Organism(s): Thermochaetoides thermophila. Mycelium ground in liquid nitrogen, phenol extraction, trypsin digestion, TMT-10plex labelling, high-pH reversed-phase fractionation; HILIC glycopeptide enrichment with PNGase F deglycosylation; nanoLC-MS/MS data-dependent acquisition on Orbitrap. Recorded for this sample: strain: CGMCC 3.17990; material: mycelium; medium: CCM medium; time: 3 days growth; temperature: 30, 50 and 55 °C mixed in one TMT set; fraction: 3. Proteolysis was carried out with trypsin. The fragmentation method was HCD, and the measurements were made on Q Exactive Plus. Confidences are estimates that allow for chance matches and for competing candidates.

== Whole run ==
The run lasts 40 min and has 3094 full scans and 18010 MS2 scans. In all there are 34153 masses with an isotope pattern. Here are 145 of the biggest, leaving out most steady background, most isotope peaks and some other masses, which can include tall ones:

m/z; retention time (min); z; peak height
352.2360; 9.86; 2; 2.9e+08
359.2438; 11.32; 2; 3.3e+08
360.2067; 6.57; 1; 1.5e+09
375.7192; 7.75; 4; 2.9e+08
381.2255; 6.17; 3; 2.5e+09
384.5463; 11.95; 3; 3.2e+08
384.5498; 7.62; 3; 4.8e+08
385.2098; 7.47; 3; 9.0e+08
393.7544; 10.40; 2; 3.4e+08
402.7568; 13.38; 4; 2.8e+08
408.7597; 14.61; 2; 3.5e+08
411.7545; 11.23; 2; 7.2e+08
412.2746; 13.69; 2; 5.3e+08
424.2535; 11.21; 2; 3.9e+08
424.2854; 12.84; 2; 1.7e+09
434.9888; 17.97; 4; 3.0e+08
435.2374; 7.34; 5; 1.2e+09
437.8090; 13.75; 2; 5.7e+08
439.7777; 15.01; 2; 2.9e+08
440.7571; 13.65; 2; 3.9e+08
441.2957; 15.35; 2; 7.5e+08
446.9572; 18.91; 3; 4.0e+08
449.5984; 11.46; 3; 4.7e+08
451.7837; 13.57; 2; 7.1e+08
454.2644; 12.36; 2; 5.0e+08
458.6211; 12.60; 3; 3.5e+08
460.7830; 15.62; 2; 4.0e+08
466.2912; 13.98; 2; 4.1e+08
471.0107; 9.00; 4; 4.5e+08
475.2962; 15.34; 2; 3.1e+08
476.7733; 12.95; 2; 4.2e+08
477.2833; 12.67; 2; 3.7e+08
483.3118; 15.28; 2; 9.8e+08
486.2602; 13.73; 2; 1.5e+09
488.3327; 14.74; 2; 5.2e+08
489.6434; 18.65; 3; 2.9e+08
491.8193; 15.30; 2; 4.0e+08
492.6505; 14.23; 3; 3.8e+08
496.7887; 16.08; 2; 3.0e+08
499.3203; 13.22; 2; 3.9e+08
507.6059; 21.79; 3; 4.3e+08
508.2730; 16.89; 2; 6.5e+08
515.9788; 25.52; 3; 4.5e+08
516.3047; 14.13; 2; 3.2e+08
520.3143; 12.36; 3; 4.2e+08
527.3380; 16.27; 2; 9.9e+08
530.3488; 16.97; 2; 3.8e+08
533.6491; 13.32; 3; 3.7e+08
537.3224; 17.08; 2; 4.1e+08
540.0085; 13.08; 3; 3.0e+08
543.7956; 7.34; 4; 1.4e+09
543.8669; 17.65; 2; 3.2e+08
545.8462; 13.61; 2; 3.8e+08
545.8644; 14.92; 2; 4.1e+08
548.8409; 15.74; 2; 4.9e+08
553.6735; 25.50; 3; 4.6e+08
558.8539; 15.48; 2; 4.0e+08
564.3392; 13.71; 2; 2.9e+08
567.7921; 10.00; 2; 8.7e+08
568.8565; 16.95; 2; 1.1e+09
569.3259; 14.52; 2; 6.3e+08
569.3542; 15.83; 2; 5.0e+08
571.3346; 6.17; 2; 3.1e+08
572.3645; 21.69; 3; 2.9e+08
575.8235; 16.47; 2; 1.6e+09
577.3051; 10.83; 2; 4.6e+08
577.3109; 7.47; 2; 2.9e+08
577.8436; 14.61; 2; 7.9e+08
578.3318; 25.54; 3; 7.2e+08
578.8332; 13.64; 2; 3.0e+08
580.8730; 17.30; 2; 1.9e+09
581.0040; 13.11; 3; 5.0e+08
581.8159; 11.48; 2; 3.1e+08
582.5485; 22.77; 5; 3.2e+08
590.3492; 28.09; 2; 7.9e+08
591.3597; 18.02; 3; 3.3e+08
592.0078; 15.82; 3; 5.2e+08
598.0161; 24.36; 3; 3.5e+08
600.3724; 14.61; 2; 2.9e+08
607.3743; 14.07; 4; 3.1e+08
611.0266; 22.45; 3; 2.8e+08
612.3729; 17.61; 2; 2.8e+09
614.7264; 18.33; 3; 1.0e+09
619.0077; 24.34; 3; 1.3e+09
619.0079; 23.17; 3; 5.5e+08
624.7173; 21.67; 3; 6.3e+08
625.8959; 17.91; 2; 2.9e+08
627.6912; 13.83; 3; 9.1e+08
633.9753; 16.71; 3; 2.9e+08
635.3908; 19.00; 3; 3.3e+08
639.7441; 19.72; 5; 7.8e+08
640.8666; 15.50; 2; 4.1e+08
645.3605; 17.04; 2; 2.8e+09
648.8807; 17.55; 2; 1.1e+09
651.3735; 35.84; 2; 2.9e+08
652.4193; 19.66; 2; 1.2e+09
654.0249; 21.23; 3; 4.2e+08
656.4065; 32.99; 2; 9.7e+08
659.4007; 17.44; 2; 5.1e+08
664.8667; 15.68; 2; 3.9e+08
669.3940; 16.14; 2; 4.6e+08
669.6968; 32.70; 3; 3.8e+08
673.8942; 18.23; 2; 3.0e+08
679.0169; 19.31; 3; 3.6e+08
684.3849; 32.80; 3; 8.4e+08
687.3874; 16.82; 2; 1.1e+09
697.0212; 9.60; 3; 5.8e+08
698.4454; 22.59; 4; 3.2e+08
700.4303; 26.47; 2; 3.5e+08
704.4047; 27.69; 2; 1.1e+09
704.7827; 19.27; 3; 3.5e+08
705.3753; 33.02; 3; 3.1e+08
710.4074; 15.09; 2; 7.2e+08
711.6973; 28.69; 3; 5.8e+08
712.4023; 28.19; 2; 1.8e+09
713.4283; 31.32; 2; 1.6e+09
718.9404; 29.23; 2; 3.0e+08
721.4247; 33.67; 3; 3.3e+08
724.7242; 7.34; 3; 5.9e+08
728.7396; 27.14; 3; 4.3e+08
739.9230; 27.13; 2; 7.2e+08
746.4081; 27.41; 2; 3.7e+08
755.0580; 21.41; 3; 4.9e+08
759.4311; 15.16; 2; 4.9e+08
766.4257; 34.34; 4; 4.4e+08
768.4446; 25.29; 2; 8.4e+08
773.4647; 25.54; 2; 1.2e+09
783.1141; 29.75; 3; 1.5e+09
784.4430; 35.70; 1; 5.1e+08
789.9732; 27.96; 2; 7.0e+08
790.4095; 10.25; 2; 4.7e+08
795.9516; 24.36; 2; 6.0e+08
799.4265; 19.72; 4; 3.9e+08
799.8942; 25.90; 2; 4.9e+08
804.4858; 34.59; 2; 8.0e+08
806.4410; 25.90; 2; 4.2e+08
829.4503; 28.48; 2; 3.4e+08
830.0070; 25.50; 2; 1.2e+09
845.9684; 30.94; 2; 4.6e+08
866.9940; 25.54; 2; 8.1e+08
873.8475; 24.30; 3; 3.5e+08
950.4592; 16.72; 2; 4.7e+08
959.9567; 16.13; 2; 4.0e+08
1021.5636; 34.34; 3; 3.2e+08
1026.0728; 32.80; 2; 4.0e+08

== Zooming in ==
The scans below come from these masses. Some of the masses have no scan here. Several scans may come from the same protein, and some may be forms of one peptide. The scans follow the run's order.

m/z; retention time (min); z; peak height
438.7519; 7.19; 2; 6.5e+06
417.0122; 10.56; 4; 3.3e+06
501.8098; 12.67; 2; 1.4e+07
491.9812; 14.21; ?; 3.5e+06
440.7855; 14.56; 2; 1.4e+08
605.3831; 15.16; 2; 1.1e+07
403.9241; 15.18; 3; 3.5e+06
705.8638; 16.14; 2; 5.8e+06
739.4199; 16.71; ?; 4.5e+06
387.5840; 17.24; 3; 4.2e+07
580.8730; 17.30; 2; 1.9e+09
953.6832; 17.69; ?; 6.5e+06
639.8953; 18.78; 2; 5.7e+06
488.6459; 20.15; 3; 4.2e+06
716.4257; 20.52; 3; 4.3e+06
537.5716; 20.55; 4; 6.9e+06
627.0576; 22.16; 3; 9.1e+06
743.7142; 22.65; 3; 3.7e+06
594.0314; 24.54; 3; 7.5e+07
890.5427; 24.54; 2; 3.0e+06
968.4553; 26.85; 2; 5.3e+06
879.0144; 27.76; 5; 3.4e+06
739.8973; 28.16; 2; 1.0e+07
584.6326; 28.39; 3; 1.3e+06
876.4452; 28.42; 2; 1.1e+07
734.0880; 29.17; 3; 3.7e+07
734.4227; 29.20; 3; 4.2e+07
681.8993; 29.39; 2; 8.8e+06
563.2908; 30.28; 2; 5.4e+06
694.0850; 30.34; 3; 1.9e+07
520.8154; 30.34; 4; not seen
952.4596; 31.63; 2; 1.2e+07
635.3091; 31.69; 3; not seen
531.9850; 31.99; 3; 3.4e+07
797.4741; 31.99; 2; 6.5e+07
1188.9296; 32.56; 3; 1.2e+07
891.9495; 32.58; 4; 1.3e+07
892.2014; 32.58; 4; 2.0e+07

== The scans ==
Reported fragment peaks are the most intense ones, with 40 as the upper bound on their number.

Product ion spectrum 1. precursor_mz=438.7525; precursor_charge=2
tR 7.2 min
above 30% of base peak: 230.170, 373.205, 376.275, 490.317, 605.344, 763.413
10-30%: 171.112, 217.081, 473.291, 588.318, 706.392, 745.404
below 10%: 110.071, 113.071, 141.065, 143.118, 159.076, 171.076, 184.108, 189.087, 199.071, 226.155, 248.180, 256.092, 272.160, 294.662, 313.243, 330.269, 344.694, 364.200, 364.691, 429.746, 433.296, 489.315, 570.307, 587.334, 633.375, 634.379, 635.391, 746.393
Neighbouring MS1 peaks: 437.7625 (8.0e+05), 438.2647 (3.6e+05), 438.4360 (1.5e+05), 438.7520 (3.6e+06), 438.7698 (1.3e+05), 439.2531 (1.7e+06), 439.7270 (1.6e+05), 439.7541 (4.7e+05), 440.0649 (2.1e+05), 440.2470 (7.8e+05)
Call: no peptide assigned

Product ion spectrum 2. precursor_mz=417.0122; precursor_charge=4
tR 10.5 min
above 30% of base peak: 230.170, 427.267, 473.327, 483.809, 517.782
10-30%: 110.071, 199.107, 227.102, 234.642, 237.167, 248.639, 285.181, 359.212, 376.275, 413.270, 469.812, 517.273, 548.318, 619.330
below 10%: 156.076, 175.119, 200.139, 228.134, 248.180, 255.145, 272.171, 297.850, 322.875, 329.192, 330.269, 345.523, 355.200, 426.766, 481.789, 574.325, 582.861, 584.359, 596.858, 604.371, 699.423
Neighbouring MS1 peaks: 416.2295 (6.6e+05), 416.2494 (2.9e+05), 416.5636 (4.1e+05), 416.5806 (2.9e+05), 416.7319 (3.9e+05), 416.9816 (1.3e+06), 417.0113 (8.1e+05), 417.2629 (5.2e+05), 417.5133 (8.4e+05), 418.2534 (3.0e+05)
Call: [+229.1629]-EHK[+229.1629]LPEPK[+229.1629]
Est. probability: 99%
Not ruled out: n/a
Source protein: C2H2-type domain-containing protein (CTHT_0053900, G0SBK5, Chaetomium thermophilum)
Peak labels: H immonium 110.071; internal-PE-CO 199.107; internal-PE 227.102; intact tag 230.170; y(2)^2+ 237.167; b(2)^2+ 248.639; b(3)^3+ 285.181; b(4)^3+ 322.875; b(1) 359.212; y(1) 376.275; b(3)^2+ 427.267; y(2) 473.327; b(4)^2+ 483.809; y(3)-H2O 584.359; b(6)^2+ 596.858; y(4) 699.423

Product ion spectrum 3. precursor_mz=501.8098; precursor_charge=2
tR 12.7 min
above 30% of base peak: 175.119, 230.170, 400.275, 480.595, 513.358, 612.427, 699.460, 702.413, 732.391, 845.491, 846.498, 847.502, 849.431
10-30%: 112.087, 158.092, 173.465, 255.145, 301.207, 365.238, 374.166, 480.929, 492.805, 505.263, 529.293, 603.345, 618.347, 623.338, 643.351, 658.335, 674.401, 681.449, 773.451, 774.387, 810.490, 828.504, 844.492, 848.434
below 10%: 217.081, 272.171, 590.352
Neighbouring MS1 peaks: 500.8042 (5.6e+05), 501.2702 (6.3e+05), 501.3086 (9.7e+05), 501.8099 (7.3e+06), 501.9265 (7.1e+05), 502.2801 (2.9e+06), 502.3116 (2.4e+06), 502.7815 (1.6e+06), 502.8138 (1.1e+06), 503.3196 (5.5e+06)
Call: [+229.1629]-AVIVSER
Est. probability: 99%
Not ruled out: n/a
Source protein: Clustered mitochondria protein homolog (CLU1, G0S6Y4, Chaetomium thermophilum)
Peak labels: R-NH3 immonium 112.087; y(1)-NH3 158.092; y(1) 175.119; intact tag 230.170; b(1) 301.207; y(3)-NH3 374.166; b(2) 400.275; precursor-H2O^2+ 492.805; b(3) 513.358; y(5) 603.345; b(4) 612.427; b(5)-H2O 681.449; b(5) 699.460; y(6) 702.413; b(6)-H2O 810.490; b(6) 828.504
Apparently also in the isolation window: [+229.1629]-MGSINPR/2 at m/z 502.28, with y(2) 272.171; b(3) 505.263; b(4) 618.347; y(6) 643.351; b(5) 732.391

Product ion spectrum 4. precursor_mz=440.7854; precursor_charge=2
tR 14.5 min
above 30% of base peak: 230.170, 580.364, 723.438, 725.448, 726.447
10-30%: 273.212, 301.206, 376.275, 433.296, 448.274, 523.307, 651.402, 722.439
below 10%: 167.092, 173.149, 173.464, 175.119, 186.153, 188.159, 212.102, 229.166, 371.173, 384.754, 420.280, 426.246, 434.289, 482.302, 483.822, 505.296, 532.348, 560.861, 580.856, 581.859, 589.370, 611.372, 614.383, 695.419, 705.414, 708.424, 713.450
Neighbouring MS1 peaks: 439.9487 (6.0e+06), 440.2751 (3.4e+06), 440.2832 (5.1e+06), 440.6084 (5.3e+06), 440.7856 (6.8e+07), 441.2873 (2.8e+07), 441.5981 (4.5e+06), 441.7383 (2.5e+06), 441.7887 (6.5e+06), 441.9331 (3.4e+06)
Call: unidentified

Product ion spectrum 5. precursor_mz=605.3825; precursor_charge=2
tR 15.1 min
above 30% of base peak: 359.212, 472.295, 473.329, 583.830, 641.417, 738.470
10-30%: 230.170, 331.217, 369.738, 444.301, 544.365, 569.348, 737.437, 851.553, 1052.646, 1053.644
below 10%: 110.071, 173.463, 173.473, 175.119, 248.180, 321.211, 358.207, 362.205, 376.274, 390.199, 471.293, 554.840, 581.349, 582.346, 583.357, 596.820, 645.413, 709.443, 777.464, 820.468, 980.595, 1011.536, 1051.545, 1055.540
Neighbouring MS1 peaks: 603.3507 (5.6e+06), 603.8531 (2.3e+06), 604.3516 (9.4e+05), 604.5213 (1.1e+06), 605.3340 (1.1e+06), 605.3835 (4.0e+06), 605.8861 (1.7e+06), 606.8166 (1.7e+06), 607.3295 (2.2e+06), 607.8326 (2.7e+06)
Call: [+229.1629]-ELPPAPK[+229.1629]
Est. probability: 99%
Not ruled out: n/a
Source protein: Clustered mitochondria protein homolog (CLU1, G0S6Y4, Chaetomium thermophilum)
Peak labels: intact tag 230.170; y(4)^2+ 321.211; a(1) 331.217; b(1) 359.212; y(5)^2+ 369.738; y(1) 376.274; a(2) 444.301; b(2) 472.295; y(2) 473.329; y(3) 544.365; b(3) 569.348; y(4) 641.417; a(5) 709.443; b(5) 737.437; y(5) 738.470; y(6) 851.553

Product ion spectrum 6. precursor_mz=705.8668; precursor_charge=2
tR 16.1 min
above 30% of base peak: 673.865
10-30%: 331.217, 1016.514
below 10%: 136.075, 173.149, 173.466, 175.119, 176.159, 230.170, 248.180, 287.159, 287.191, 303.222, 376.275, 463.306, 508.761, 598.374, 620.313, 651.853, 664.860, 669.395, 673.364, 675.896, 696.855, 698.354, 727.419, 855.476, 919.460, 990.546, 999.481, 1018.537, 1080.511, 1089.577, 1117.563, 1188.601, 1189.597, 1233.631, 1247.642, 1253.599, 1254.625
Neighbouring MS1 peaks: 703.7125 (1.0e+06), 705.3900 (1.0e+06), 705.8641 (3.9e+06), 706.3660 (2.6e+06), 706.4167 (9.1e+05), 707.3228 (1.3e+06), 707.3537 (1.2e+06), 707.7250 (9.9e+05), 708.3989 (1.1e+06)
Call: [+229.1629]-TPGLEQYAM[+15.9949]R
Est. probability: 99%
Not ruled out: n/a
Source protein: T-complex protein 1 subunit epsilon (CTHT_0044220, G0S918, Chaetomium thermophilum)
Peak labels: Y immonium 136.075; y(1) 175.119; intact tag 230.170; a(1) 303.222; b(1) 331.217; b(4) 598.374; y(5)-CH4SO 620.313; precursor-CH4SO^2+ 673.865; precursor-H2O^2+ 696.855; b(5) 727.419; b(6) 855.476; y(8)-CH4SO 919.460; a(7) 990.546; y(9)-CH4SO 1016.514; b(7) 1018.537; y(9) 1080.511; b(8) 1089.577

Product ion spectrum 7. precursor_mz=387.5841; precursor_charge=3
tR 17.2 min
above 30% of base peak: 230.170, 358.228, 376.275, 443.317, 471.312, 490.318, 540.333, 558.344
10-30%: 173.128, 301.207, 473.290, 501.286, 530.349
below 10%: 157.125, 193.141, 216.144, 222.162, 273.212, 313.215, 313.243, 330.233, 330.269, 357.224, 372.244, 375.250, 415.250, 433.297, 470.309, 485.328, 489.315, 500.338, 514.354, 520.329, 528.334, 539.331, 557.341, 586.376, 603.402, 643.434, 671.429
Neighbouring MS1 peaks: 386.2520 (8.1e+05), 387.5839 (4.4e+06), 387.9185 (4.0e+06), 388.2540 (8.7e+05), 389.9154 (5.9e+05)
Call: [+229.1629]-AGISLNK[+229.1629]
Est. probability: 99%
Not ruled out: n/a
Source protein: Glyceraldehyde-3-phosphate dehydrogenase (CTHT_0004880, G0RXZ8, Chaetomium thermophilum)
Peak labels: intact tag 230.170; a(1) 273.212; b(1) 301.207; a(2) 330.233; b(2) 358.228; y(1) 376.275; a(3) 443.317; b(3) 471.312; y(2)-NH3 473.290; y(2) 490.318; a(4) 530.349; b(4)-H2O 540.333; b(4) 558.344; y(3)-NH3 586.376; y(3) 603.402; a(5) 643.434; b(5) 671.429

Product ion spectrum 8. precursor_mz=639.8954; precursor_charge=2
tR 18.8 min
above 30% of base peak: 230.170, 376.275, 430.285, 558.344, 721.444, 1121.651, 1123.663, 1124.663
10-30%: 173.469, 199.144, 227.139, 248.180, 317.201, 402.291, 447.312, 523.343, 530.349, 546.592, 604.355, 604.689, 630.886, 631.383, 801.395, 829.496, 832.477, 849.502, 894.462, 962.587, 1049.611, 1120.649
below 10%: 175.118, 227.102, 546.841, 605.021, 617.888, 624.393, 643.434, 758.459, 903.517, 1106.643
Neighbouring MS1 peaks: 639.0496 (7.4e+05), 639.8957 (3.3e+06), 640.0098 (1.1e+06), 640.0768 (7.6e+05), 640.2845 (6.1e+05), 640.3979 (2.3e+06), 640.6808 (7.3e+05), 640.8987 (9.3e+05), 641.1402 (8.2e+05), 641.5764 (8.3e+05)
Call: [+229.1629]-SIQPTFK[+229.1629]
Est. probability: 99%
Not ruled out: n/a
Source protein: Uncharacterized protein (CTHT_0071490, G0SFN5, Chaetomium thermophilum)
Peak labels: intact tag 230.170; b(1) 317.201; y(1) 376.275; a(2) 402.291; b(2) 430.285; y(2) 523.343; a(3) 530.349; b(3) 558.344; y(3) 624.393; precursor-H2O^2+ 630.886; precursor-NH3^2+ 631.383; y(4) 721.444; y(5)-NH3 832.477; y(5) 849.502; b(6) 903.517; y(6) 962.587

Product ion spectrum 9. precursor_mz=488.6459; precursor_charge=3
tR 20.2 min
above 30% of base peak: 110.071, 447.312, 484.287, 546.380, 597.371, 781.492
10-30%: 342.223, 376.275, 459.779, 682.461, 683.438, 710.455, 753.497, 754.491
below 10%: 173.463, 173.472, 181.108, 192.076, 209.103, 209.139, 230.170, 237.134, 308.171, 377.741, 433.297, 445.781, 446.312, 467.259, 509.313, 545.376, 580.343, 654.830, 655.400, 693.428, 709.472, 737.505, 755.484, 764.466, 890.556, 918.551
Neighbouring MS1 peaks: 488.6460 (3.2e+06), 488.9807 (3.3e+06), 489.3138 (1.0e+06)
Call: RVLDLIAHVAK[+229.1629]
Est. probability: 99%
Not ruled out: n/a
Source protein: Glyceraldehyde-3-phosphate dehydrogenase (CTHT_0004880, G0RXZ8, Chaetomium thermophilum)
Peak labels: H immonium 110.071; internal-AH-CO 181.108; internal-AH 209.103; internal-HV-CO 209.139; intact tag 230.170; internal-HV 237.134; internal-AHV 308.171; y(4)^2+ 342.223; y(1) 376.275; y(5)^2+ 377.741; y(2) 447.312; b(8)^2+ 459.779; b(4)-NH3 467.259; b(4) 484.287; b(9)^2+ 509.313; y(3) 546.380; b(5)-NH3 580.343; b(5) 597.371; a(6) 682.461; y(4) 683.438; b(6)-NH3 693.428; b(6) 710.455; a(7) 753.497; b(7)-NH3 764.466; b(7) 781.492; a(8) 890.556; b(8) 918.551

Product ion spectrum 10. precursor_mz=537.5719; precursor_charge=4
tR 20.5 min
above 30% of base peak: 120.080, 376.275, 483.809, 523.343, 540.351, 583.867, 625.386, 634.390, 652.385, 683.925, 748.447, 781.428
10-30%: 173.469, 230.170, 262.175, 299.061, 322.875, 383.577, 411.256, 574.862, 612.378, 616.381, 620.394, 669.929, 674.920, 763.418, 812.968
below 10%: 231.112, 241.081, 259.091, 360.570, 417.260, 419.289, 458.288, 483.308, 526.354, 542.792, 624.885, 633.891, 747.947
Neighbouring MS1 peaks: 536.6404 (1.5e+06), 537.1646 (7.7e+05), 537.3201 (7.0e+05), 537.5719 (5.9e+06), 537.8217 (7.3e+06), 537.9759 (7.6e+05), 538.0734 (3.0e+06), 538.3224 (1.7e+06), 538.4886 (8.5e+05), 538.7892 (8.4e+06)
Call: [+229.1629]-HK[+229.1629]LEISTVEEFK[+229.1629]
Est. probability: 99%
Not ruled out: n/a
Source protein: T-complex protein 1 subunit epsilon (CTHT_0044220, G0S918, Chaetomium thermophilum)
Peak labels: F immonium 120.080; intact tag 230.170; internal-EE-H2O 241.081; internal-EE 259.091; y(2)^2+ 262.175; b(4)^3+ 322.875; b(5)^3+ 360.570; y(1) 376.275; b(3)^2+ 419.289; b(4)^2+ 483.809; y(2) 523.343; b(5)^2+ 540.351; b(6)-H2O^2+ 574.862; b(6)^2+ 583.867; b(7)-H2O^2+ 625.386; b(7)^2+ 634.390; y(3) 652.385; b(8)-H2O^2+ 674.920; b(8)^2+ 683.925; b(9)^2+ 748.447; y(4)-H2O 763.418; y(4) 781.428; b(10)^2+ 812.968

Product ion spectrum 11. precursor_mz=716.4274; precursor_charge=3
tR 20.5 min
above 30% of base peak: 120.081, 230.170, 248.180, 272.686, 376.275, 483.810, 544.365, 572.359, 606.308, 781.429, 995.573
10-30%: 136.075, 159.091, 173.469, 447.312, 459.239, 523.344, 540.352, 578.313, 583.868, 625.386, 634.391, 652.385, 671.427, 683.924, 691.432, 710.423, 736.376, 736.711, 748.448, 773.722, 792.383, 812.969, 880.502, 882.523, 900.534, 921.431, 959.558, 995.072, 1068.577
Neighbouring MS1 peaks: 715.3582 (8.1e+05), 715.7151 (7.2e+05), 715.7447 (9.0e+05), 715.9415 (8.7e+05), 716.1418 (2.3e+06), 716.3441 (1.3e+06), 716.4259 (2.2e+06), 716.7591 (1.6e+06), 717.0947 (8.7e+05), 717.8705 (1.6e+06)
Same neutral mass as scan 10, in a different charge state and at about the same time. Recurring here: scan 10's b(7)^2+, b(8)^2+, b(9)^2+, b(10)^2+, y(1), y(2), y(3) and y(4).
Call: [+229.1629]-HK[+229.1629]LEISTVEEFK[+229.1629]
Est. probability: 99%
Not ruled out: n/a
Source protein: T-complex protein 1 subunit epsilon (CTHT_0044220, G0S918, Chaetomium thermophilum)
Peak labels: F immonium 120.081; intact tag 230.170; y(1) 376.275; b(4)^2+ 483.810; y(2) 523.344; b(5)^2+ 540.352; b(6)^2+ 583.868; b(7)-H2O^2+ 625.386; b(7)^2+ 634.391; y(3) 652.385; b(8)^2+ 683.924; precursor-H2O^3+ 710.423; b(9)^2+ 748.448; y(4) 781.429; b(10)^2+ 812.969; y(5) 880.502; y(7) 1068.577

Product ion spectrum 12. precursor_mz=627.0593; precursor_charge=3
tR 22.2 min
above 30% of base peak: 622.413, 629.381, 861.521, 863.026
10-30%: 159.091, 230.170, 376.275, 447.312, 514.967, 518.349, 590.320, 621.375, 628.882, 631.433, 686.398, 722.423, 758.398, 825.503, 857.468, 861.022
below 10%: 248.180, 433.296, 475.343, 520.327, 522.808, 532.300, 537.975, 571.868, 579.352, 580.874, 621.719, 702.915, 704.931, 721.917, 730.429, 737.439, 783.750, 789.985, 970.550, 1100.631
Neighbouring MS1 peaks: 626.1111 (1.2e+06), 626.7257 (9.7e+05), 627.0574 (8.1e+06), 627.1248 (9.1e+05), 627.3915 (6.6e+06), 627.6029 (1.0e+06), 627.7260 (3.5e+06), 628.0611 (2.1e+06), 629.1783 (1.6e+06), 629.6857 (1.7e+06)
Call: [+229.1629]-AGISLNK[+229.1629]N[+0.9840]FVK[+229.1629]
Est. probability: 99%
Not ruled out: n/a
Source protein: Glyceraldehyde-3-phosphate dehydrogenase (CTHT_0004880, G0RXZ8, Chaetomium thermophilum)
Peak labels: intact tag 230.170; y(1) 376.275; y(2) 475.343; b(7)^2+ 571.868; y(3) 622.413; b(8)^2+ 629.381; b(9)^2+ 702.915; y(8)^2+ 704.931; y(4) 737.439; y(10)^2+ 789.985

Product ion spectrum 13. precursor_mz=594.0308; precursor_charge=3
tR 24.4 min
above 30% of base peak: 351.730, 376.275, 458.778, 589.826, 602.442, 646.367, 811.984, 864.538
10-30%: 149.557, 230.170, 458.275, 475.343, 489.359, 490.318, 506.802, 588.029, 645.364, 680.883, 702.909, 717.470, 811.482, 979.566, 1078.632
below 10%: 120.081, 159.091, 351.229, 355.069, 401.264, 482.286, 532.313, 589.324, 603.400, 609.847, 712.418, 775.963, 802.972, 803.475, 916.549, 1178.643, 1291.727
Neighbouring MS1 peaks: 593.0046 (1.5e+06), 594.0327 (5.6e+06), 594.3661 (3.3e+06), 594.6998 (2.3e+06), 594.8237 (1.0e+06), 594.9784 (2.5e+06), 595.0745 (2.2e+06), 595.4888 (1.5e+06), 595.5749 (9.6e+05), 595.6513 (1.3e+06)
Call: [+229.1629]-K[+229.1629]DVDFDLIK[+229.1629]
Est. probability: 99%
Not ruled out: n/a
Source protein: T-complex protein 1 subunit epsilon (CTHT_0044220, G0S918, Chaetomium thermophilum)
Peak labels: F immonium 120.081; intact tag 230.170; b(2)^2+ 351.730; y(1) 376.275; b(3)^2+ 401.264; b(4)^2+ 458.778; y(2) 489.359; b(5)^2+ 532.313; precursor-H2O^3+ 588.029; b(6)^2+ 589.826; y(3) 602.442; b(7)^2+ 646.367; b(8)^2+ 702.909; y(4) 717.470; y(5) 864.538; b(4) 916.549; y(6) 979.566; y(7) 1078.632; b(6) 1178.643; b(7) 1291.727

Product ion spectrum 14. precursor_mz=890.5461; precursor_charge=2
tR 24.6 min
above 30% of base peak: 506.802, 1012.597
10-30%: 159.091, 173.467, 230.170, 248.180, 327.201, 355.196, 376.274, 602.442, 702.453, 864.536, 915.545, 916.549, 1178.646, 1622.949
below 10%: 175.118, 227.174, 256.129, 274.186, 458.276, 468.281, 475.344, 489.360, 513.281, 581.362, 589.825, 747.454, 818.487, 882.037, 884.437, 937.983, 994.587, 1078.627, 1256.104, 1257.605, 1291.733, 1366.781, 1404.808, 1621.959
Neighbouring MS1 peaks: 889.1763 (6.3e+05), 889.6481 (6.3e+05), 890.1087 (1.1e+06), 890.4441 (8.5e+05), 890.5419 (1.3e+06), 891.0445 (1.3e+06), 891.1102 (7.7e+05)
The same neutral mass as scan 13, in a different charge state and at about the same time. The peaks in common include that scan's b(6), b(6)^2+, b(7), y(1), y(2), y(3), y(5) and y(7).
Call: [+229.1629]-K[+229.1629]DVDFDLIK[+229.1629]
Est. probability: 99%
Not ruled out: n/a
Source protein: T-complex protein 1 subunit epsilon (CTHT_0044220, G0S918, Chaetomium thermophilum)
Peak labels: intact tag 230.170; y(1) 376.274; y(2) 489.360; b(6)^2+ 589.825; y(3) 602.442; b(2) 702.453; y(5) 864.536; precursor-NH3^2+ 882.037; b(4) 916.549; y(7) 1078.627; b(6) 1178.646; b(7) 1291.733; b(8) 1404.808

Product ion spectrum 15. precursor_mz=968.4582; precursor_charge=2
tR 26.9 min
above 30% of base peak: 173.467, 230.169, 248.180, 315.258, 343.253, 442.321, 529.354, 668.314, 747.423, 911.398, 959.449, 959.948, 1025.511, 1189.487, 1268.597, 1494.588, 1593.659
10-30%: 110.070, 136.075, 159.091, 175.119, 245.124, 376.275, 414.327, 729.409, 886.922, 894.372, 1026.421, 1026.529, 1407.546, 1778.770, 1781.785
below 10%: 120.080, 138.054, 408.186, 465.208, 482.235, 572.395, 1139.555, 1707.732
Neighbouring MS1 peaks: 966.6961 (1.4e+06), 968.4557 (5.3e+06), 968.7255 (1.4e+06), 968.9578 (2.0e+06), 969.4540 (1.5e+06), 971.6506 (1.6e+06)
Call: [+229.1629]-LVSW[+31.9898]YDNEWGYSR
Est. probability: 90%
Not ruled out: n/a
Source protein: Glyceraldehyde-3-phosphate dehydrogenase (CTHT_0004880, G0RXZ8, Chaetomium thermophilum)
Peak labels: Y immonium 136.075; W immonium 159.091; y(1) 175.119; intact tag 230.169; y(2)-NH3 245.124; a(1) 315.258; b(1) 343.253; y(3)-NH3 408.186; a(2) 414.327; b(2) 442.321; y(4)-NH3 465.208; y(4) 482.235; b(3) 529.354; y(5) 668.314; b(4)-H2O 729.409; b(4) 747.423; y(7)-NH3 894.372; y(7) 911.398; precursor-H2O^2+ 959.449; precursor-NH3^2+ 959.948; b(6) 1025.511; y(8) 1026.421; b(7) 1139.555; y(9) 1189.487; b(8) 1268.597; y(10) 1407.546; y(11) 1494.588; y(12) 1593.659

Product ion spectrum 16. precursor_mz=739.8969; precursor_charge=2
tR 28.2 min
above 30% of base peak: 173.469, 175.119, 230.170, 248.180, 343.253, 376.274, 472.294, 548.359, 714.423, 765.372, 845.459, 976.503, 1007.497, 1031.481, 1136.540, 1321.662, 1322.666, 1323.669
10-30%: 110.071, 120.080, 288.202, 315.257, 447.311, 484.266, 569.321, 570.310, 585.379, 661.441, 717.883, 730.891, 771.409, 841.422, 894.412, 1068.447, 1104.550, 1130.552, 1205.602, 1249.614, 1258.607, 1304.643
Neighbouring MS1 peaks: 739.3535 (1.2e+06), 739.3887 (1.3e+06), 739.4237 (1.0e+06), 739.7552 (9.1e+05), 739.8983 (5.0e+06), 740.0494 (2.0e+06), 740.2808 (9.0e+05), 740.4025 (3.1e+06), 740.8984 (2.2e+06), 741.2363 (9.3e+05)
Call: [+229.1629]-LELEMMQTVR
Est. probability: 99%
Not ruled out: n/a
Source protein: Small ribosomal subunit protein mS35 mitochondrial conserved domain-containing protein (CTHT_0045060, G0S998, Chaetomium thermophilum)
Peak labels: y(1) 175.119; intact tag 230.170; a(1) 315.257; b(1) 343.253; b(2) 472.294; b(3) 585.379; b(4) 714.423; precursor-H2O^2+ 730.891; y(6) 765.372; b(5) 845.459; y(7) 894.412; b(6) 976.503; y(8) 1007.497; b(7) 1104.550; y(9) 1136.540; b(8) 1205.602
Apparently also in the isolation window: [+229.1629]-AGPDTGSSEVQIAILTAK[+229.1629]/3 at m/z 739.42, with y(1) 376.274; y(2) 447.311; y(3) 548.359; b(4) 570.310; y(4) 661.441; b(9) 1031.481; b(10) 1130.552; b(11) 1258.607

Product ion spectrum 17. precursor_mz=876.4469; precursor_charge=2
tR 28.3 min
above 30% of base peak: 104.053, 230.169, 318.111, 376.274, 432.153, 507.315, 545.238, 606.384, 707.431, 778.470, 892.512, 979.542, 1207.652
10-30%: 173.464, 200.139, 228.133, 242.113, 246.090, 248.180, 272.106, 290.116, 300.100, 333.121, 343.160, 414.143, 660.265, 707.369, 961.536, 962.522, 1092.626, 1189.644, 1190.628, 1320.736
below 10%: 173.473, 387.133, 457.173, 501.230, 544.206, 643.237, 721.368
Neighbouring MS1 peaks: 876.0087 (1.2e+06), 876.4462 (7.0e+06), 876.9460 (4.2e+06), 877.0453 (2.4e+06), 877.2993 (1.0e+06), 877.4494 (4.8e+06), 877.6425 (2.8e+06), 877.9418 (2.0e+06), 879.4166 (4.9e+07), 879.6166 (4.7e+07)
Call: [+42.0106]-GSMNIDLSNATVMK[+229.1629]
Est. probability: 99%
Not ruled out: n/a
Source protein: T-complex protein 1 subunit epsilon (CTHT_0044220, G0S918, Chaetomium thermophilum)
Peak labels: M immonium 104.053; internal-NI-CO 200.139; internal-NI 228.133; intact tag 230.169; internal-MN 246.090; a(3) 290.116; b(3)-H2O 300.100; b(3) 318.111; internal-SMN 333.121; internal-NID 343.160; y(1) 376.274; b(4)-H2O 414.143; b(4) 432.153; y(2) 507.315; b(5) 545.238; y(3) 606.384; b(6)-NH3 643.237; b(6) 660.265; y(4) 707.431; y(5) 778.470; y(6) 892.512; y(7)-H2O 961.536; y(7)-NH3 962.522; y(7) 979.542; y(8) 1092.626; y(9)-H2O 1189.644; y(9)-NH3 1190.628; y(9) 1207.652; y(10) 1320.736

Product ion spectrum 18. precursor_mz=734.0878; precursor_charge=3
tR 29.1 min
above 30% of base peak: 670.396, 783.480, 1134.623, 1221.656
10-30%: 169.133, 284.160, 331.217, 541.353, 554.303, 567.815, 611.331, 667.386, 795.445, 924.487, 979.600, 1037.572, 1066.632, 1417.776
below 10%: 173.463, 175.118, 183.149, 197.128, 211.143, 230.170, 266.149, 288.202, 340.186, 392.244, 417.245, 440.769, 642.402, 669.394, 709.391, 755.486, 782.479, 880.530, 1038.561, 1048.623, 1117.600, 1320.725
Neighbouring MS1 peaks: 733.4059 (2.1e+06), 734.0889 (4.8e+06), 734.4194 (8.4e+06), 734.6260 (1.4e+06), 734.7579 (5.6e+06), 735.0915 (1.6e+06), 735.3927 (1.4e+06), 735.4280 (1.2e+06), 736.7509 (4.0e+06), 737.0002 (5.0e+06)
Call: [+229.1629]-TPLELPVSPLEQIHEIR
Est. probability: 99%
Not ruled out: n/a
Source protein: Clustered mitochondria protein homolog (CLU1, G0S6Y4, Chaetomium thermophilum)
Peak labels: internal-PV-CO 169.133; y(1) 175.118; internal-PL-CO 183.149; internal-PV 197.128; internal-PL 211.143; intact tag 230.170; internal-PVS-H2O 266.149; internal-PVS 284.160; y(2) 288.202; b(1) 331.217; internal-PLE 340.186; y(3) 417.245; b(3) 541.353; y(4) 554.303; y(9)^2+ 567.815; y(10)^2+ 611.331; a(4) 642.402; y(5) 667.386; b(4) 670.396; y(12)^2+ 709.391; a(5) 755.486; b(5) 783.480; y(6) 795.445; b(6) 880.530; y(7) 924.487; b(7) 979.600; y(8) 1037.572; b(8)-H2O 1048.623; b(8) 1066.632; y(9)-NH3 1117.600; y(9) 1134.623; y(10) 1221.656; y(11) 1320.725; y(12) 1417.776

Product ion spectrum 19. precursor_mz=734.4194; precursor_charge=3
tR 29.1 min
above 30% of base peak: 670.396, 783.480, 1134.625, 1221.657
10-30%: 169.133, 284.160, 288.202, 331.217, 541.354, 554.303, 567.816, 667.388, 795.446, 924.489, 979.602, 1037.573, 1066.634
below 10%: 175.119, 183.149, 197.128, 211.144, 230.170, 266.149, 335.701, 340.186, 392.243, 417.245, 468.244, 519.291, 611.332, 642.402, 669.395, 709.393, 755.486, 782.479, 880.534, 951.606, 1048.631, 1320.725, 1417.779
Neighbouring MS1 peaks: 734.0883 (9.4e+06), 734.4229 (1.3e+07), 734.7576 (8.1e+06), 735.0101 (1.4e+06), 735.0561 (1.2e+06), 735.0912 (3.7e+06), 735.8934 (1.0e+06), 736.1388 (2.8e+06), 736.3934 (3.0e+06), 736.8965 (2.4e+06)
Call: [+229.1629]-TPLELPVSPLEQIHEIR with an M+1 precursor
Est. probability: 99%
Not ruled out: n/a
Source protein: Clustered mitochondria protein homolog (CLU1, G0S6Y4, Chaetomium thermophilum)
Peak labels: internal-PV-CO 169.133; y(1) 175.119; internal-PL-CO 183.149; internal-PV 197.128; internal-PL 211.144; intact tag 230.170; internal-PVS-H2O 266.149; internal-PVS 284.160; y(2) 288.202; b(1) 331.217; internal-PLE 340.186; y(3) 417.245; internal-PLEQ 468.244; y(8)^2+ 519.291; b(3) 541.354; y(4) 554.303; y(9)^2+ 567.816; y(10)^2+ 611.332; a(4) 642.402; y(5) 667.388; b(4) 670.396; y(12)^2+ 709.393; a(5) 755.486; b(5) 783.480; y(6) 795.446; b(6) 880.534; y(7) 924.489; a(7) 951.606; b(7) 979.602; y(8) 1037.573; b(8)-H2O 1048.631; b(8) 1066.634; y(9) 1134.625; y(10) 1221.657; y(11) 1320.725; y(12) 1417.779

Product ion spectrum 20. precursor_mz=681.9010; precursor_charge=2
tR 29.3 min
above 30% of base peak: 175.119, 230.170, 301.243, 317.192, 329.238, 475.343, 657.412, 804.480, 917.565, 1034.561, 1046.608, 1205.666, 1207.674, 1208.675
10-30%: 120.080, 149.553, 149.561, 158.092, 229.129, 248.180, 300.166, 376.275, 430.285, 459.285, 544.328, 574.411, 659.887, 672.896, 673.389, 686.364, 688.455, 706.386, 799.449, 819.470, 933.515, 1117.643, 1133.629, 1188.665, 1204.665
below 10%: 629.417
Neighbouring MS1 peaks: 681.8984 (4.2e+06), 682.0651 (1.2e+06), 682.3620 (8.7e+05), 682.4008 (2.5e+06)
Call: [+229.1629]-VTNLFLEAAR
Est. probability: 99%
Not ruled out: n/a
Source protein: Peroxisomal targeting signal receptor (CTHT_0008970, G0S072, Chaetomium thermophilum)
Peak labels: F immonium 120.080; y(1)-NH3 158.092; y(1) 175.119; y(2)-NH3 229.129; intact tag 230.170; y(3)-NH3 300.166; a(1) 301.243; y(3) 317.192; b(1) 329.238; b(2) 430.285; b(3) 544.328; a(4) 629.417; b(4) 657.412; precursor-H2O^2+ 672.896; precursor-NH3^2+ 673.389; y(6) 706.386; b(5) 804.480; y(7) 819.470; b(6) 917.565; y(8) 933.515; y(9) 1034.561; b(7) 1046.608; b(8) 1117.643

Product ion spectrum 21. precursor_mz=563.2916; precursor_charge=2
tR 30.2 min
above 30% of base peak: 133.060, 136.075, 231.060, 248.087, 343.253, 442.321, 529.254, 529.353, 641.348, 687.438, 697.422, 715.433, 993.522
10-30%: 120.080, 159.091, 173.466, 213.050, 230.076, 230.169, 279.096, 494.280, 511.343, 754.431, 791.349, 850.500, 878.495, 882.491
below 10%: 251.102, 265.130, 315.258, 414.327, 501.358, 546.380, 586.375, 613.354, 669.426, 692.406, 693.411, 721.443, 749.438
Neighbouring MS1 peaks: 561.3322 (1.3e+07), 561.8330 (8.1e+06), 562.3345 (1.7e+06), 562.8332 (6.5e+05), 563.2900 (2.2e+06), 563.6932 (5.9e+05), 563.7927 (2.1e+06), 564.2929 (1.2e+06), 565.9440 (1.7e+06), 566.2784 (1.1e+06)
Relative to scan 15, the neutral mass is about 810.33 Da lighter. Recurring here: scan 15's b(1), b(2) and b(3).
Call: [+229.1629]-LVSWYDN
Est. probability: 99%
Not ruled out: n/a
Source protein: Glyceraldehyde-3-phosphate dehydrogenase (CTHT_0004880, G0RXZ8, Chaetomium thermophilum)
Peak labels: y(1) 133.060; Y immonium 136.075; W immonium 159.091; y(2)-H2O 230.076; intact tag 230.169; y(2)-NH3 231.060; y(2) 248.087; internal-YD-CO 251.102; internal-YD 279.096; a(1) 315.258; b(1) 343.253; a(2) 414.327; b(2) 442.321; a(3) 501.358; b(3)-H2O 511.343; b(3) 529.353; a(4) 687.438; b(4)-H2O 697.422; b(4) 715.433; a(5) 850.500; b(5) 878.495; b(6) 993.522

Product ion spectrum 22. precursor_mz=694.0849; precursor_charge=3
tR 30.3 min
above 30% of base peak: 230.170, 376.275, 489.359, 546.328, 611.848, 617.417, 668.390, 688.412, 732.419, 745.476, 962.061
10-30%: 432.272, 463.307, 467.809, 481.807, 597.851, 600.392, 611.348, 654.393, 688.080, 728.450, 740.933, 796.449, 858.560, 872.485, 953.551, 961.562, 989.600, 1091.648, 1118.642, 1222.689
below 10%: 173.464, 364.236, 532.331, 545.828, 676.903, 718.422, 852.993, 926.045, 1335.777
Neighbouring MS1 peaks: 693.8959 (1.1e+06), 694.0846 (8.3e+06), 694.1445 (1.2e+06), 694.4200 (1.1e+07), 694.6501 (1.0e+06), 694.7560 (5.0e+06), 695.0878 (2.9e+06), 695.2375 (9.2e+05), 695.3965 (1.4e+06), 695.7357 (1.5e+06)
Call: [+229.1629]-EK[+229.1629]FVEMIQQIK[+229.1629]
Est. probability: 99%
Not ruled out: n/a
Source protein: T-complex protein 1 subunit epsilon (CTHT_0044220, G0S918, Chaetomium thermophilum)
Peak labels: intact tag 230.170; y(1) 376.275; b(3)^2+ 432.272; b(4)^2+ 481.807; y(2) 489.359; b(5)^2+ 546.328; y(3)-NH3 600.392; b(6)^2+ 611.848; y(3) 617.417; b(7)^2+ 668.390; precursor-H2O^3+ 688.080; precursor-NH3^3+ 688.412; y(4)-NH3 728.450; b(8)^2+ 732.419; y(4) 745.476; b(9)^2+ 796.449; b(10)^2+ 852.993; y(5) 858.560; y(6) 989.600; b(5) 1091.648; y(7) 1118.642; b(6) 1222.689; b(7) 1335.777

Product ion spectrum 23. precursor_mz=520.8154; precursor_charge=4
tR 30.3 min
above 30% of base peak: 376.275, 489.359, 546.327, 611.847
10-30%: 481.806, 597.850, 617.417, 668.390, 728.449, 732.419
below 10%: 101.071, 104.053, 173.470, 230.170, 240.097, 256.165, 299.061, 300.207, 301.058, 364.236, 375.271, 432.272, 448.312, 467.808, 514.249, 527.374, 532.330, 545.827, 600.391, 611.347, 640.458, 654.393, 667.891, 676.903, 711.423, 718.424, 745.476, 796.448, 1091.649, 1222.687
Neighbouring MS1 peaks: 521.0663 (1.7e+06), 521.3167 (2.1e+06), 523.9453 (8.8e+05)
The same neutral mass as scan 22, in a different charge state and at about the same time. Recurring here: scan 22's b(6)^2+, b(7)^2+, b(8)^2+, b(9)^2+, y(1), y(2), y(3) and y(4).
Call: [+229.1629]-EK[+229.1629]FVEMIQQIK[+229.1629]
Est. probability: 99%
Not ruled out: n/a
Source protein: T-complex protein 1 subunit epsilon (CTHT_0044220, G0S918, Chaetomium thermophilum)
Peak labels: Q immonium 101.071; M immonium 104.053; intact tag 230.170; y(1) 376.275; b(3)^2+ 432.272; b(4)^2+ 481.806; y(2) 489.359; b(5)^2+ 546.327; y(3)-NH3 600.391; b(6)^2+ 611.847; y(3) 617.417; b(7)^2+ 668.390; y(4)-NH3 728.449; b(8)^2+ 732.419; y(4) 745.476; b(9)^2+ 796.448; b(5) 1091.649; b(6) 1222.687

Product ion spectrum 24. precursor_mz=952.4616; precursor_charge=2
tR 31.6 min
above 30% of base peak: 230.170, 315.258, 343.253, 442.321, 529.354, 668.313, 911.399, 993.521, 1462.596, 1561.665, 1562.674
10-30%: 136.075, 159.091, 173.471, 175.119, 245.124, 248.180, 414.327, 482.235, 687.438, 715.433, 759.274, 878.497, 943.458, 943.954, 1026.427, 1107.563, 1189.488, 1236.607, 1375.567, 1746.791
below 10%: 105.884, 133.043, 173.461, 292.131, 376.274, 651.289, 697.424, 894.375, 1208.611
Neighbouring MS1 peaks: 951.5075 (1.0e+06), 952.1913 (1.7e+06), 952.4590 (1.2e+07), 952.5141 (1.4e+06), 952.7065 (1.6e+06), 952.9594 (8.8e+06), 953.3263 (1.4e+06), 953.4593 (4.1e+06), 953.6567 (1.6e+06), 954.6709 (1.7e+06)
Relative to scan 15, this peptide measures about 31.99 Da lighter. Recurring here: scan 15's b(2), b(3), y(1), y(4), y(5), y(7), y(8) and y(9). Moved by the same mass: that scan's b(4) to 715.433, b(6) to 993.521, b(7) to 1107.563, b(8) to 1236.607, y(10) to 1375.567.
Call: [+229.1629]-LVSWYDNEWGYSR
Est. probability: 99%
Not ruled out: n/a
Source protein: Glyceraldehyde-3-phosphate dehydrogenase (CTHT_0004880, G0RXZ8, Chaetomium thermophilum)
Peak labels: Y immonium 136.075; W immonium 159.091; y(1) 175.119; intact tag 230.170; y(2)-NH3 245.124; a(1) 315.258; b(1) 343.253; a(2) 414.327; b(2) 442.321; y(4) 482.235; b(3) 529.354; y(5)-NH3 651.289; y(5) 668.313; a(4) 687.438; b(4)-H2O 697.424; b(4) 715.433; b(5) 878.497; y(7)-NH3 894.375; y(7) 911.399; precursor-H2O^2+ 943.458; precursor-NH3^2+ 943.954; b(6) 993.521; y(8) 1026.427; b(7) 1107.563; y(9) 1189.488; a(8) 1208.611; b(8) 1236.607; y(10) 1375.567; y(11) 1462.596; y(12) 1561.665; y(12) isotope 1562.674

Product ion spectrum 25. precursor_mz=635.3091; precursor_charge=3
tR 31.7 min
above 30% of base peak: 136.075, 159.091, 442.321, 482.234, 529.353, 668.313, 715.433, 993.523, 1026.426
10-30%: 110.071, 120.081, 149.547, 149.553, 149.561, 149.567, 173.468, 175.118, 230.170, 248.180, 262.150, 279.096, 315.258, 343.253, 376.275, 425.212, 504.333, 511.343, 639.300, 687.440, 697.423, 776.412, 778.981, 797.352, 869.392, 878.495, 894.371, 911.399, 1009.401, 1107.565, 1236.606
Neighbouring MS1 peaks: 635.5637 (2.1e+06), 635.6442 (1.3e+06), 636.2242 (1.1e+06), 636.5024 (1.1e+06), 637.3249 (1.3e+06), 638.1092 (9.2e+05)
The same neutral mass as scan 24, at another charge and at about the same time. Recurring here: scan 24's b(6), b(7), b(8), y(1), y(4), y(5), y(7) and y(8).
Call: [+229.1629]-LVSWYDNEWGYSR
Est. probability: 99%
Not ruled out: n/a
Source protein: Glyceraldehyde-3-phosphate dehydrogenase (CTHT_0004880, G0RXZ8, Chaetomium thermophilum)
Peak labels: Y immonium 136.075; W immonium 159.091; y(1) 175.118; intact tag 230.170; y(2) 262.150; internal-YD 279.096; a(1) 315.258; b(1) 343.253; y(3) 425.212; b(2) 442.321; y(4) 482.234; b(3)-H2O 511.343; b(3) 529.353; y(5) 668.313; a(4) 687.440; b(4)-H2O 697.423; b(4) 715.433; y(6) 797.352; b(5) 878.495; y(7)-NH3 894.371; y(7) 911.399; b(6) 993.523; y(8)-NH3 1009.401; y(8) 1026.426; b(7) 1107.565; b(8) 1236.606

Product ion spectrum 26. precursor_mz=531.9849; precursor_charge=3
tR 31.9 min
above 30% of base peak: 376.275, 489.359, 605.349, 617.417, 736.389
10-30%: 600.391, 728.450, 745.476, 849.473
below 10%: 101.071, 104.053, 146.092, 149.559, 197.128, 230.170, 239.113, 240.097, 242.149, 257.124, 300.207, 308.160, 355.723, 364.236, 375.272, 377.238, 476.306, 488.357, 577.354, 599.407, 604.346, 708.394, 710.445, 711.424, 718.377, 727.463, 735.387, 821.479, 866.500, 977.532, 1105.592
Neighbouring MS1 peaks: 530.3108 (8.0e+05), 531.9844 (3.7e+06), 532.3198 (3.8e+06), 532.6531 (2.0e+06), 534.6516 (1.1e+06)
Relative to scan 23, the neutral mass is about 486.30 Da lighter. Recurring here: scan 23's y(1), y(2), y(3) and y(4). Shifted by that mass: that scan's b(5) to 605.349 (b(3) here), b(6) to 736.389 (b(4) here).
Call: [+229.1629]-FVEMIQQIK[+229.1629]
Est. probability: 99%
Not ruled out: n/a
Source protein: T-complex protein 1 subunit epsilon (CTHT_0044220, G0S918, Chaetomium thermophilum)
Peak labels: Q immonium 101.071; M immonium 104.053; intact tag 230.170; internal-IQ 242.149; internal-QQ 257.124; y(1) 376.275; b(1) 377.238; b(2) 476.306; y(2) 489.359; a(3) 577.354; y(3)-H2O 599.407; y(3)-NH3 600.391; b(3) 605.349; y(3) 617.417; a(4) 708.394; b(4)-H2O 718.377; y(4)-H2O 727.463; y(4)-NH3 728.450; b(4) 736.389; y(4) 745.476; a(5) 821.479; b(5) 849.473; b(6) 977.532; b(7) 1105.592

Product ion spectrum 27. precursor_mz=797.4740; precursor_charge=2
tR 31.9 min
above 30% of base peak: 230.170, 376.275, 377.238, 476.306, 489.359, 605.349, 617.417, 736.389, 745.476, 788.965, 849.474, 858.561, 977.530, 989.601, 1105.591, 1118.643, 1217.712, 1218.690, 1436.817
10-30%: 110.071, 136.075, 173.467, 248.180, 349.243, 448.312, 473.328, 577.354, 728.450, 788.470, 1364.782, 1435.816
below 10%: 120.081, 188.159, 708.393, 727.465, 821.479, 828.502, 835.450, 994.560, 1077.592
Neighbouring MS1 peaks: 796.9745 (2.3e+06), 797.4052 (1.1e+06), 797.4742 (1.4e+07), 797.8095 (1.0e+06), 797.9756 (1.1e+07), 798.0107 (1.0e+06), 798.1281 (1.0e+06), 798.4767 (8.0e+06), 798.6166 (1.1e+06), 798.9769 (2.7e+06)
Same neutral mass as scan 26, at another charge and at about the same time. Recurring here: scan 26's b(4), b(5), b(6), b(7), y(1), y(2), y(3) and y(4).
Call: [+229.1629]-FVEMIQQIK[+229.1629]
Est. probability: 99%
Not ruled out: n/a
Source protein: T-complex protein 1 subunit epsilon (CTHT_0044220, G0S918, Chaetomium thermophilum)
Peak labels: F immonium 120.081; intact tag 230.170; a(1) 349.243; y(1) 376.275; b(1) 377.238; a(2) 448.312; b(2) 476.306; y(2) 489.359; a(3) 577.354; b(3) 605.349; y(3) 617.417; a(4) 708.393; y(4)-H2O 727.465; y(4)-NH3 728.450; b(4) 736.389; y(4) 745.476; precursor-H2O^2+ 788.470; precursor-NH3^2+ 788.965; a(5) 821.479; b(5) 849.474; y(5) 858.561; b(6) 977.530; y(6) 989.601; a(7) 1077.592; b(7) 1105.591; y(7) 1118.643; y(8) 1217.712

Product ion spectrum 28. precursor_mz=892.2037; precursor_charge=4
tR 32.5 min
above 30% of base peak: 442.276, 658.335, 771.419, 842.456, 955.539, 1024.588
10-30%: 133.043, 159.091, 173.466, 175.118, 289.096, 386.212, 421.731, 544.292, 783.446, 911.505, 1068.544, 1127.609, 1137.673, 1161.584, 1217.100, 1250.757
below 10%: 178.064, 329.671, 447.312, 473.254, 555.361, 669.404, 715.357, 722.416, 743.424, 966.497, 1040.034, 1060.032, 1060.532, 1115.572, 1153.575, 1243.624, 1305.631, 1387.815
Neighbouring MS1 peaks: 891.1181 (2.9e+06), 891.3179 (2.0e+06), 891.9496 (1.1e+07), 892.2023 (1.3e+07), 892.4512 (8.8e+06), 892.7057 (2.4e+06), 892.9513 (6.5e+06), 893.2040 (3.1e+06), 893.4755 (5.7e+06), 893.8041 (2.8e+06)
Call: [+229.1629]-DAGANLAIC[+57.0215]QWGFDDEANHLLLQNNLPAVR with an M+1 precursor
Est. probability: 99%
Not ruled out: n/a
Source protein: T-complex protein 1 subunit epsilon (CTHT_0044220, G0S918, Chaetomium thermophilum)
Peak labels: C(cam) immonium 133.043; W immonium 159.091; y(1) 175.118; internal-C[+57.0215]Q 289.096; y(4) 442.276; b(3) 473.254; b(4) 544.292; y(5) 555.361; b(5) 658.335; y(6) 669.404; a(6) 743.424; b(6) 771.419; y(7) 783.446; b(7) 842.456; y(8) 911.505; b(8) 955.539; y(17)^2+ 966.497; y(9) 1024.588; y(18)^2+ 1040.034; y(19)-NH3^2+ 1060.032; y(19)-NH3^2+ isotope 1060.532; y(19)^2+ 1068.544; b(9) 1115.572; y(10) 1137.673; y(20)^2+ 1161.584; y(21)-NH3^2+ 1217.100; b(10) 1243.624; y(11) 1250.757; y(22)^2+ 1305.631; y(12) 1387.815

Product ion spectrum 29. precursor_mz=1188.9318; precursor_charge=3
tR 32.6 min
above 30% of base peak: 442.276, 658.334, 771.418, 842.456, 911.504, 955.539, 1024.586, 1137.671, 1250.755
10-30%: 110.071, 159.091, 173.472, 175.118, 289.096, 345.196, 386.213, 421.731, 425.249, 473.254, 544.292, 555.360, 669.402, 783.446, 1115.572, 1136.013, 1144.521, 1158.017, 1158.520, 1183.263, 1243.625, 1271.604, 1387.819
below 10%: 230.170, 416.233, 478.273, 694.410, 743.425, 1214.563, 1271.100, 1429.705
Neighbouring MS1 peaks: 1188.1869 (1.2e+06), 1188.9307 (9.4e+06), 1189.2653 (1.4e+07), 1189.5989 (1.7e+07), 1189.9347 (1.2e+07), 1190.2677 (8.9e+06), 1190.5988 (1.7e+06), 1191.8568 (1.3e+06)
Call: [+229.1629]-DAGANLAIC[+57.0215]QWGFDDEANHLLLQNNLPAVR
Est. probability: 99%
Not ruled out: n/a
Source protein: T-complex protein 1 subunit epsilon (CTHT_0044220, G0S918, Chaetomium thermophilum)
Peak labels: H immonium 110.071; W immonium 159.091; y(1) 175.118; intact tag 230.170; internal-C[+57.0215]Q 289.096; b(1) 345.196; b(2) 416.233; y(4)-NH3 425.249; y(4) 442.276; b(3) 473.254; internal-NHLL 478.273; b(4) 544.292; y(5) 555.360; b(5) 658.334; y(6) 669.402; y(12)^2+ 694.410; a(6) 743.425; b(6) 771.418; y(7) 783.446; b(7) 842.456; y(8) 911.504; b(8) 955.539; y(9) 1024.586; b(9) 1115.572; y(10) 1137.671; b(19)^2+ 1158.017; b(19)^2+ isotope 1158.520; precursor-NH3^3+ 1183.263; b(20)^2+ 1214.563; b(10) 1243.625; y(11) 1250.755; b(21)^2+ 1271.100; b(21)^2+ isotope 1271.604; y(12) 1387.819; b(11) 1429.705

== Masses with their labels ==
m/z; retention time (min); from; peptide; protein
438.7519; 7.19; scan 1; unknown; -
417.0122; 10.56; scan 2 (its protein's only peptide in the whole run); [+229.1629]-EHK[+229.1629]LPEPK[+229.1629]; C2H2-type domain-containing protein (G0SBK5) (rests on one peptide)
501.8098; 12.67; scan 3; [+229.1629]-AVIVSER; CLU1
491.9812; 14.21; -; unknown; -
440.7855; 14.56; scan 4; unknown; -
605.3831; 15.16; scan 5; [+229.1629]-ELPPAPK[+229.1629]; CLU1
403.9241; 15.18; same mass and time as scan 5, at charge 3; [+229.1629]-ELPPAPK[+229.1629]; CLU1
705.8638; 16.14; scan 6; [+229.1629]-TPGLEQYAM[+15.9949]R; T-complex protein 1 subunit epsilon (G0S918)
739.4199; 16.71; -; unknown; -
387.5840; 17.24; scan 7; [+229.1629]-AGISLNK[+229.1629]; Glyceraldehyde-3-phosphate dehydrogenase (G0RXZ8)
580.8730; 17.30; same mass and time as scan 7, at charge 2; [+229.1629]-AGISLNK[+229.1629]; Glyceraldehyde-3-phosphate dehydrogenase (G0RXZ8)
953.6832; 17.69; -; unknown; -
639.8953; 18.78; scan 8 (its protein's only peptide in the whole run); [+229.1629]-SIQPTFK[+229.1629]; Uncharacterized protein (G0SFN5) (rests on one peptide)
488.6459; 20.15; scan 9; RVLDLIAHVAK[+229.1629]; Glyceraldehyde-3-phosphate dehydrogenase (G0RXZ8)
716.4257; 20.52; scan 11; [+229.1629]-HK[+229.1629]LEISTVEEFK[+229.1629]; T-complex protein 1 subunit epsilon (G0S918)
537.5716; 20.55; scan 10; [+229.1629]-HK[+229.1629]LEISTVEEFK[+229.1629]; T-complex protein 1 subunit epsilon (G0S918)
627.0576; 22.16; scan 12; [+229.1629]-AGISLNK[+229.1629]N[+0.9840]FVK[+229.1629]; Glyceraldehyde-3-phosphate dehydrogenase (G0RXZ8)
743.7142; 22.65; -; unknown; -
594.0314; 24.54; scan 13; [+229.1629]-K[+229.1629]DVDFDLIK[+229.1629]; T-complex protein 1 subunit epsilon (G0S918)
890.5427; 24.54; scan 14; [+229.1629]-K[+229.1629]DVDFDLIK[+229.1629]; T-complex protein 1 subunit epsilon (G0S918)
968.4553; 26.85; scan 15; [+229.1629]-LVSW[+31.9898]YDNEWGYSR; Glyceraldehyde-3-phosphate dehydrogenase (G0RXZ8)
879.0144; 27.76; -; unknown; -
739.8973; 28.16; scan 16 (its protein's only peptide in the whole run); [+229.1629]-LELEMMQTVR; Small ribosomal subunit protein mS35 mitochondrial conserved domain-containing protein (G0S998) (rests on one peptide)
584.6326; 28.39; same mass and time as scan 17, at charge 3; [+42.0106]-GSMNIDLSNATVMK[+229.1629]; T-complex protein 1 subunit epsilon (G0S918)
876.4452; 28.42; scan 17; [+42.0106]-GSMNIDLSNATVMK[+229.1629]; T-complex protein 1 subunit epsilon (G0S918)
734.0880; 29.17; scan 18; [+229.1629]-TPLELPVSPLEQIHEIR; CLU1
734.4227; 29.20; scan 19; [+229.1629]-TPLELPVSPLEQIHEIR with an M+1 precursor; CLU1
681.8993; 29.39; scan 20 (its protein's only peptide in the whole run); [+229.1629]-VTNLFLEAAR; Peroxisomal targeting signal receptor (G0S072) (rests on one peptide)
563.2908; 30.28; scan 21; [+229.1629]-LVSWYDN; Glyceraldehyde-3-phosphate dehydrogenase (G0RXZ8)
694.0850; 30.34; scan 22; [+229.1629]-EK[+229.1629]FVEMIQQIK[+229.1629]; T-complex protein 1 subunit epsilon (G0S918)
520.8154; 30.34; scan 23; [+229.1629]-EK[+229.1629]FVEMIQQIK[+229.1629]; T-complex protein 1 subunit epsilon (G0S918)
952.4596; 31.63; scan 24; [+229.1629]-LVSWYDNEWGYSR; Glyceraldehyde-3-phosphate dehydrogenase (G0RXZ8)
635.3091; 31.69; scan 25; [+229.1629]-LVSWYDNEWGYSR; Glyceraldehyde-3-phosphate dehydrogenase (G0RXZ8)
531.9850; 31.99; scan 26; [+229.1629]-FVEMIQQIK[+229.1629]; T-complex protein 1 subunit epsilon (G0S918)
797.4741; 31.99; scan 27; [+229.1629]-FVEMIQQIK[+229.1629]; T-complex protein 1 subunit epsilon (G0S918)
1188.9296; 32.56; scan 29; [+229.1629]-DAGANLAIC[+57.0215]QWGFDDEANHLLLQNNLPAVR; T-complex protein 1 subunit epsilon (G0S918)
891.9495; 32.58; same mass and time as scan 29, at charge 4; [+229.1629]-DAGANLAIC[+57.0215]QWGFDDEANHLLLQNNLPAVR; T-complex protein 1 subunit epsilon (G0S918)
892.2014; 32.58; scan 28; [+229.1629]-DAGANLAIC[+57.0215]QWGFDDEANHLLLQNNLPAVR with an M+1 precursor; T-complex protein 1 subunit epsilon (G0S918)

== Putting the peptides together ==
- Scans 3, 5, 18 and 19: 3 peptides of Clustered mitochondria protein homolog (CLU1, G0S6Y4, Chaetomium thermophilum). These scans cover residues 49-65, 183-189 and 1023-1029 of its 1276 residues.
- Scans 6, 10, 11, 13, 14, 17, 22, 23, 26, 27, 28 and 29: 7 peptides of T-complex protein 1 subunit epsilon (CTHT_0044220, G0S918, Chaetomium thermophilum). These scans cover residues 2-15, 208-216, 270-281, 289-329 and 446-455 of its 551 residues.
- Scans 7, 9, 12, 15, 21, 24 and 25: 5 peptides of Glyceraldehyde-3-phosphate dehydrogenase (CTHT_0004880, G0RXZ8, Chaetomium thermophilum). These scans cover residues 298-332 of its 338 residues.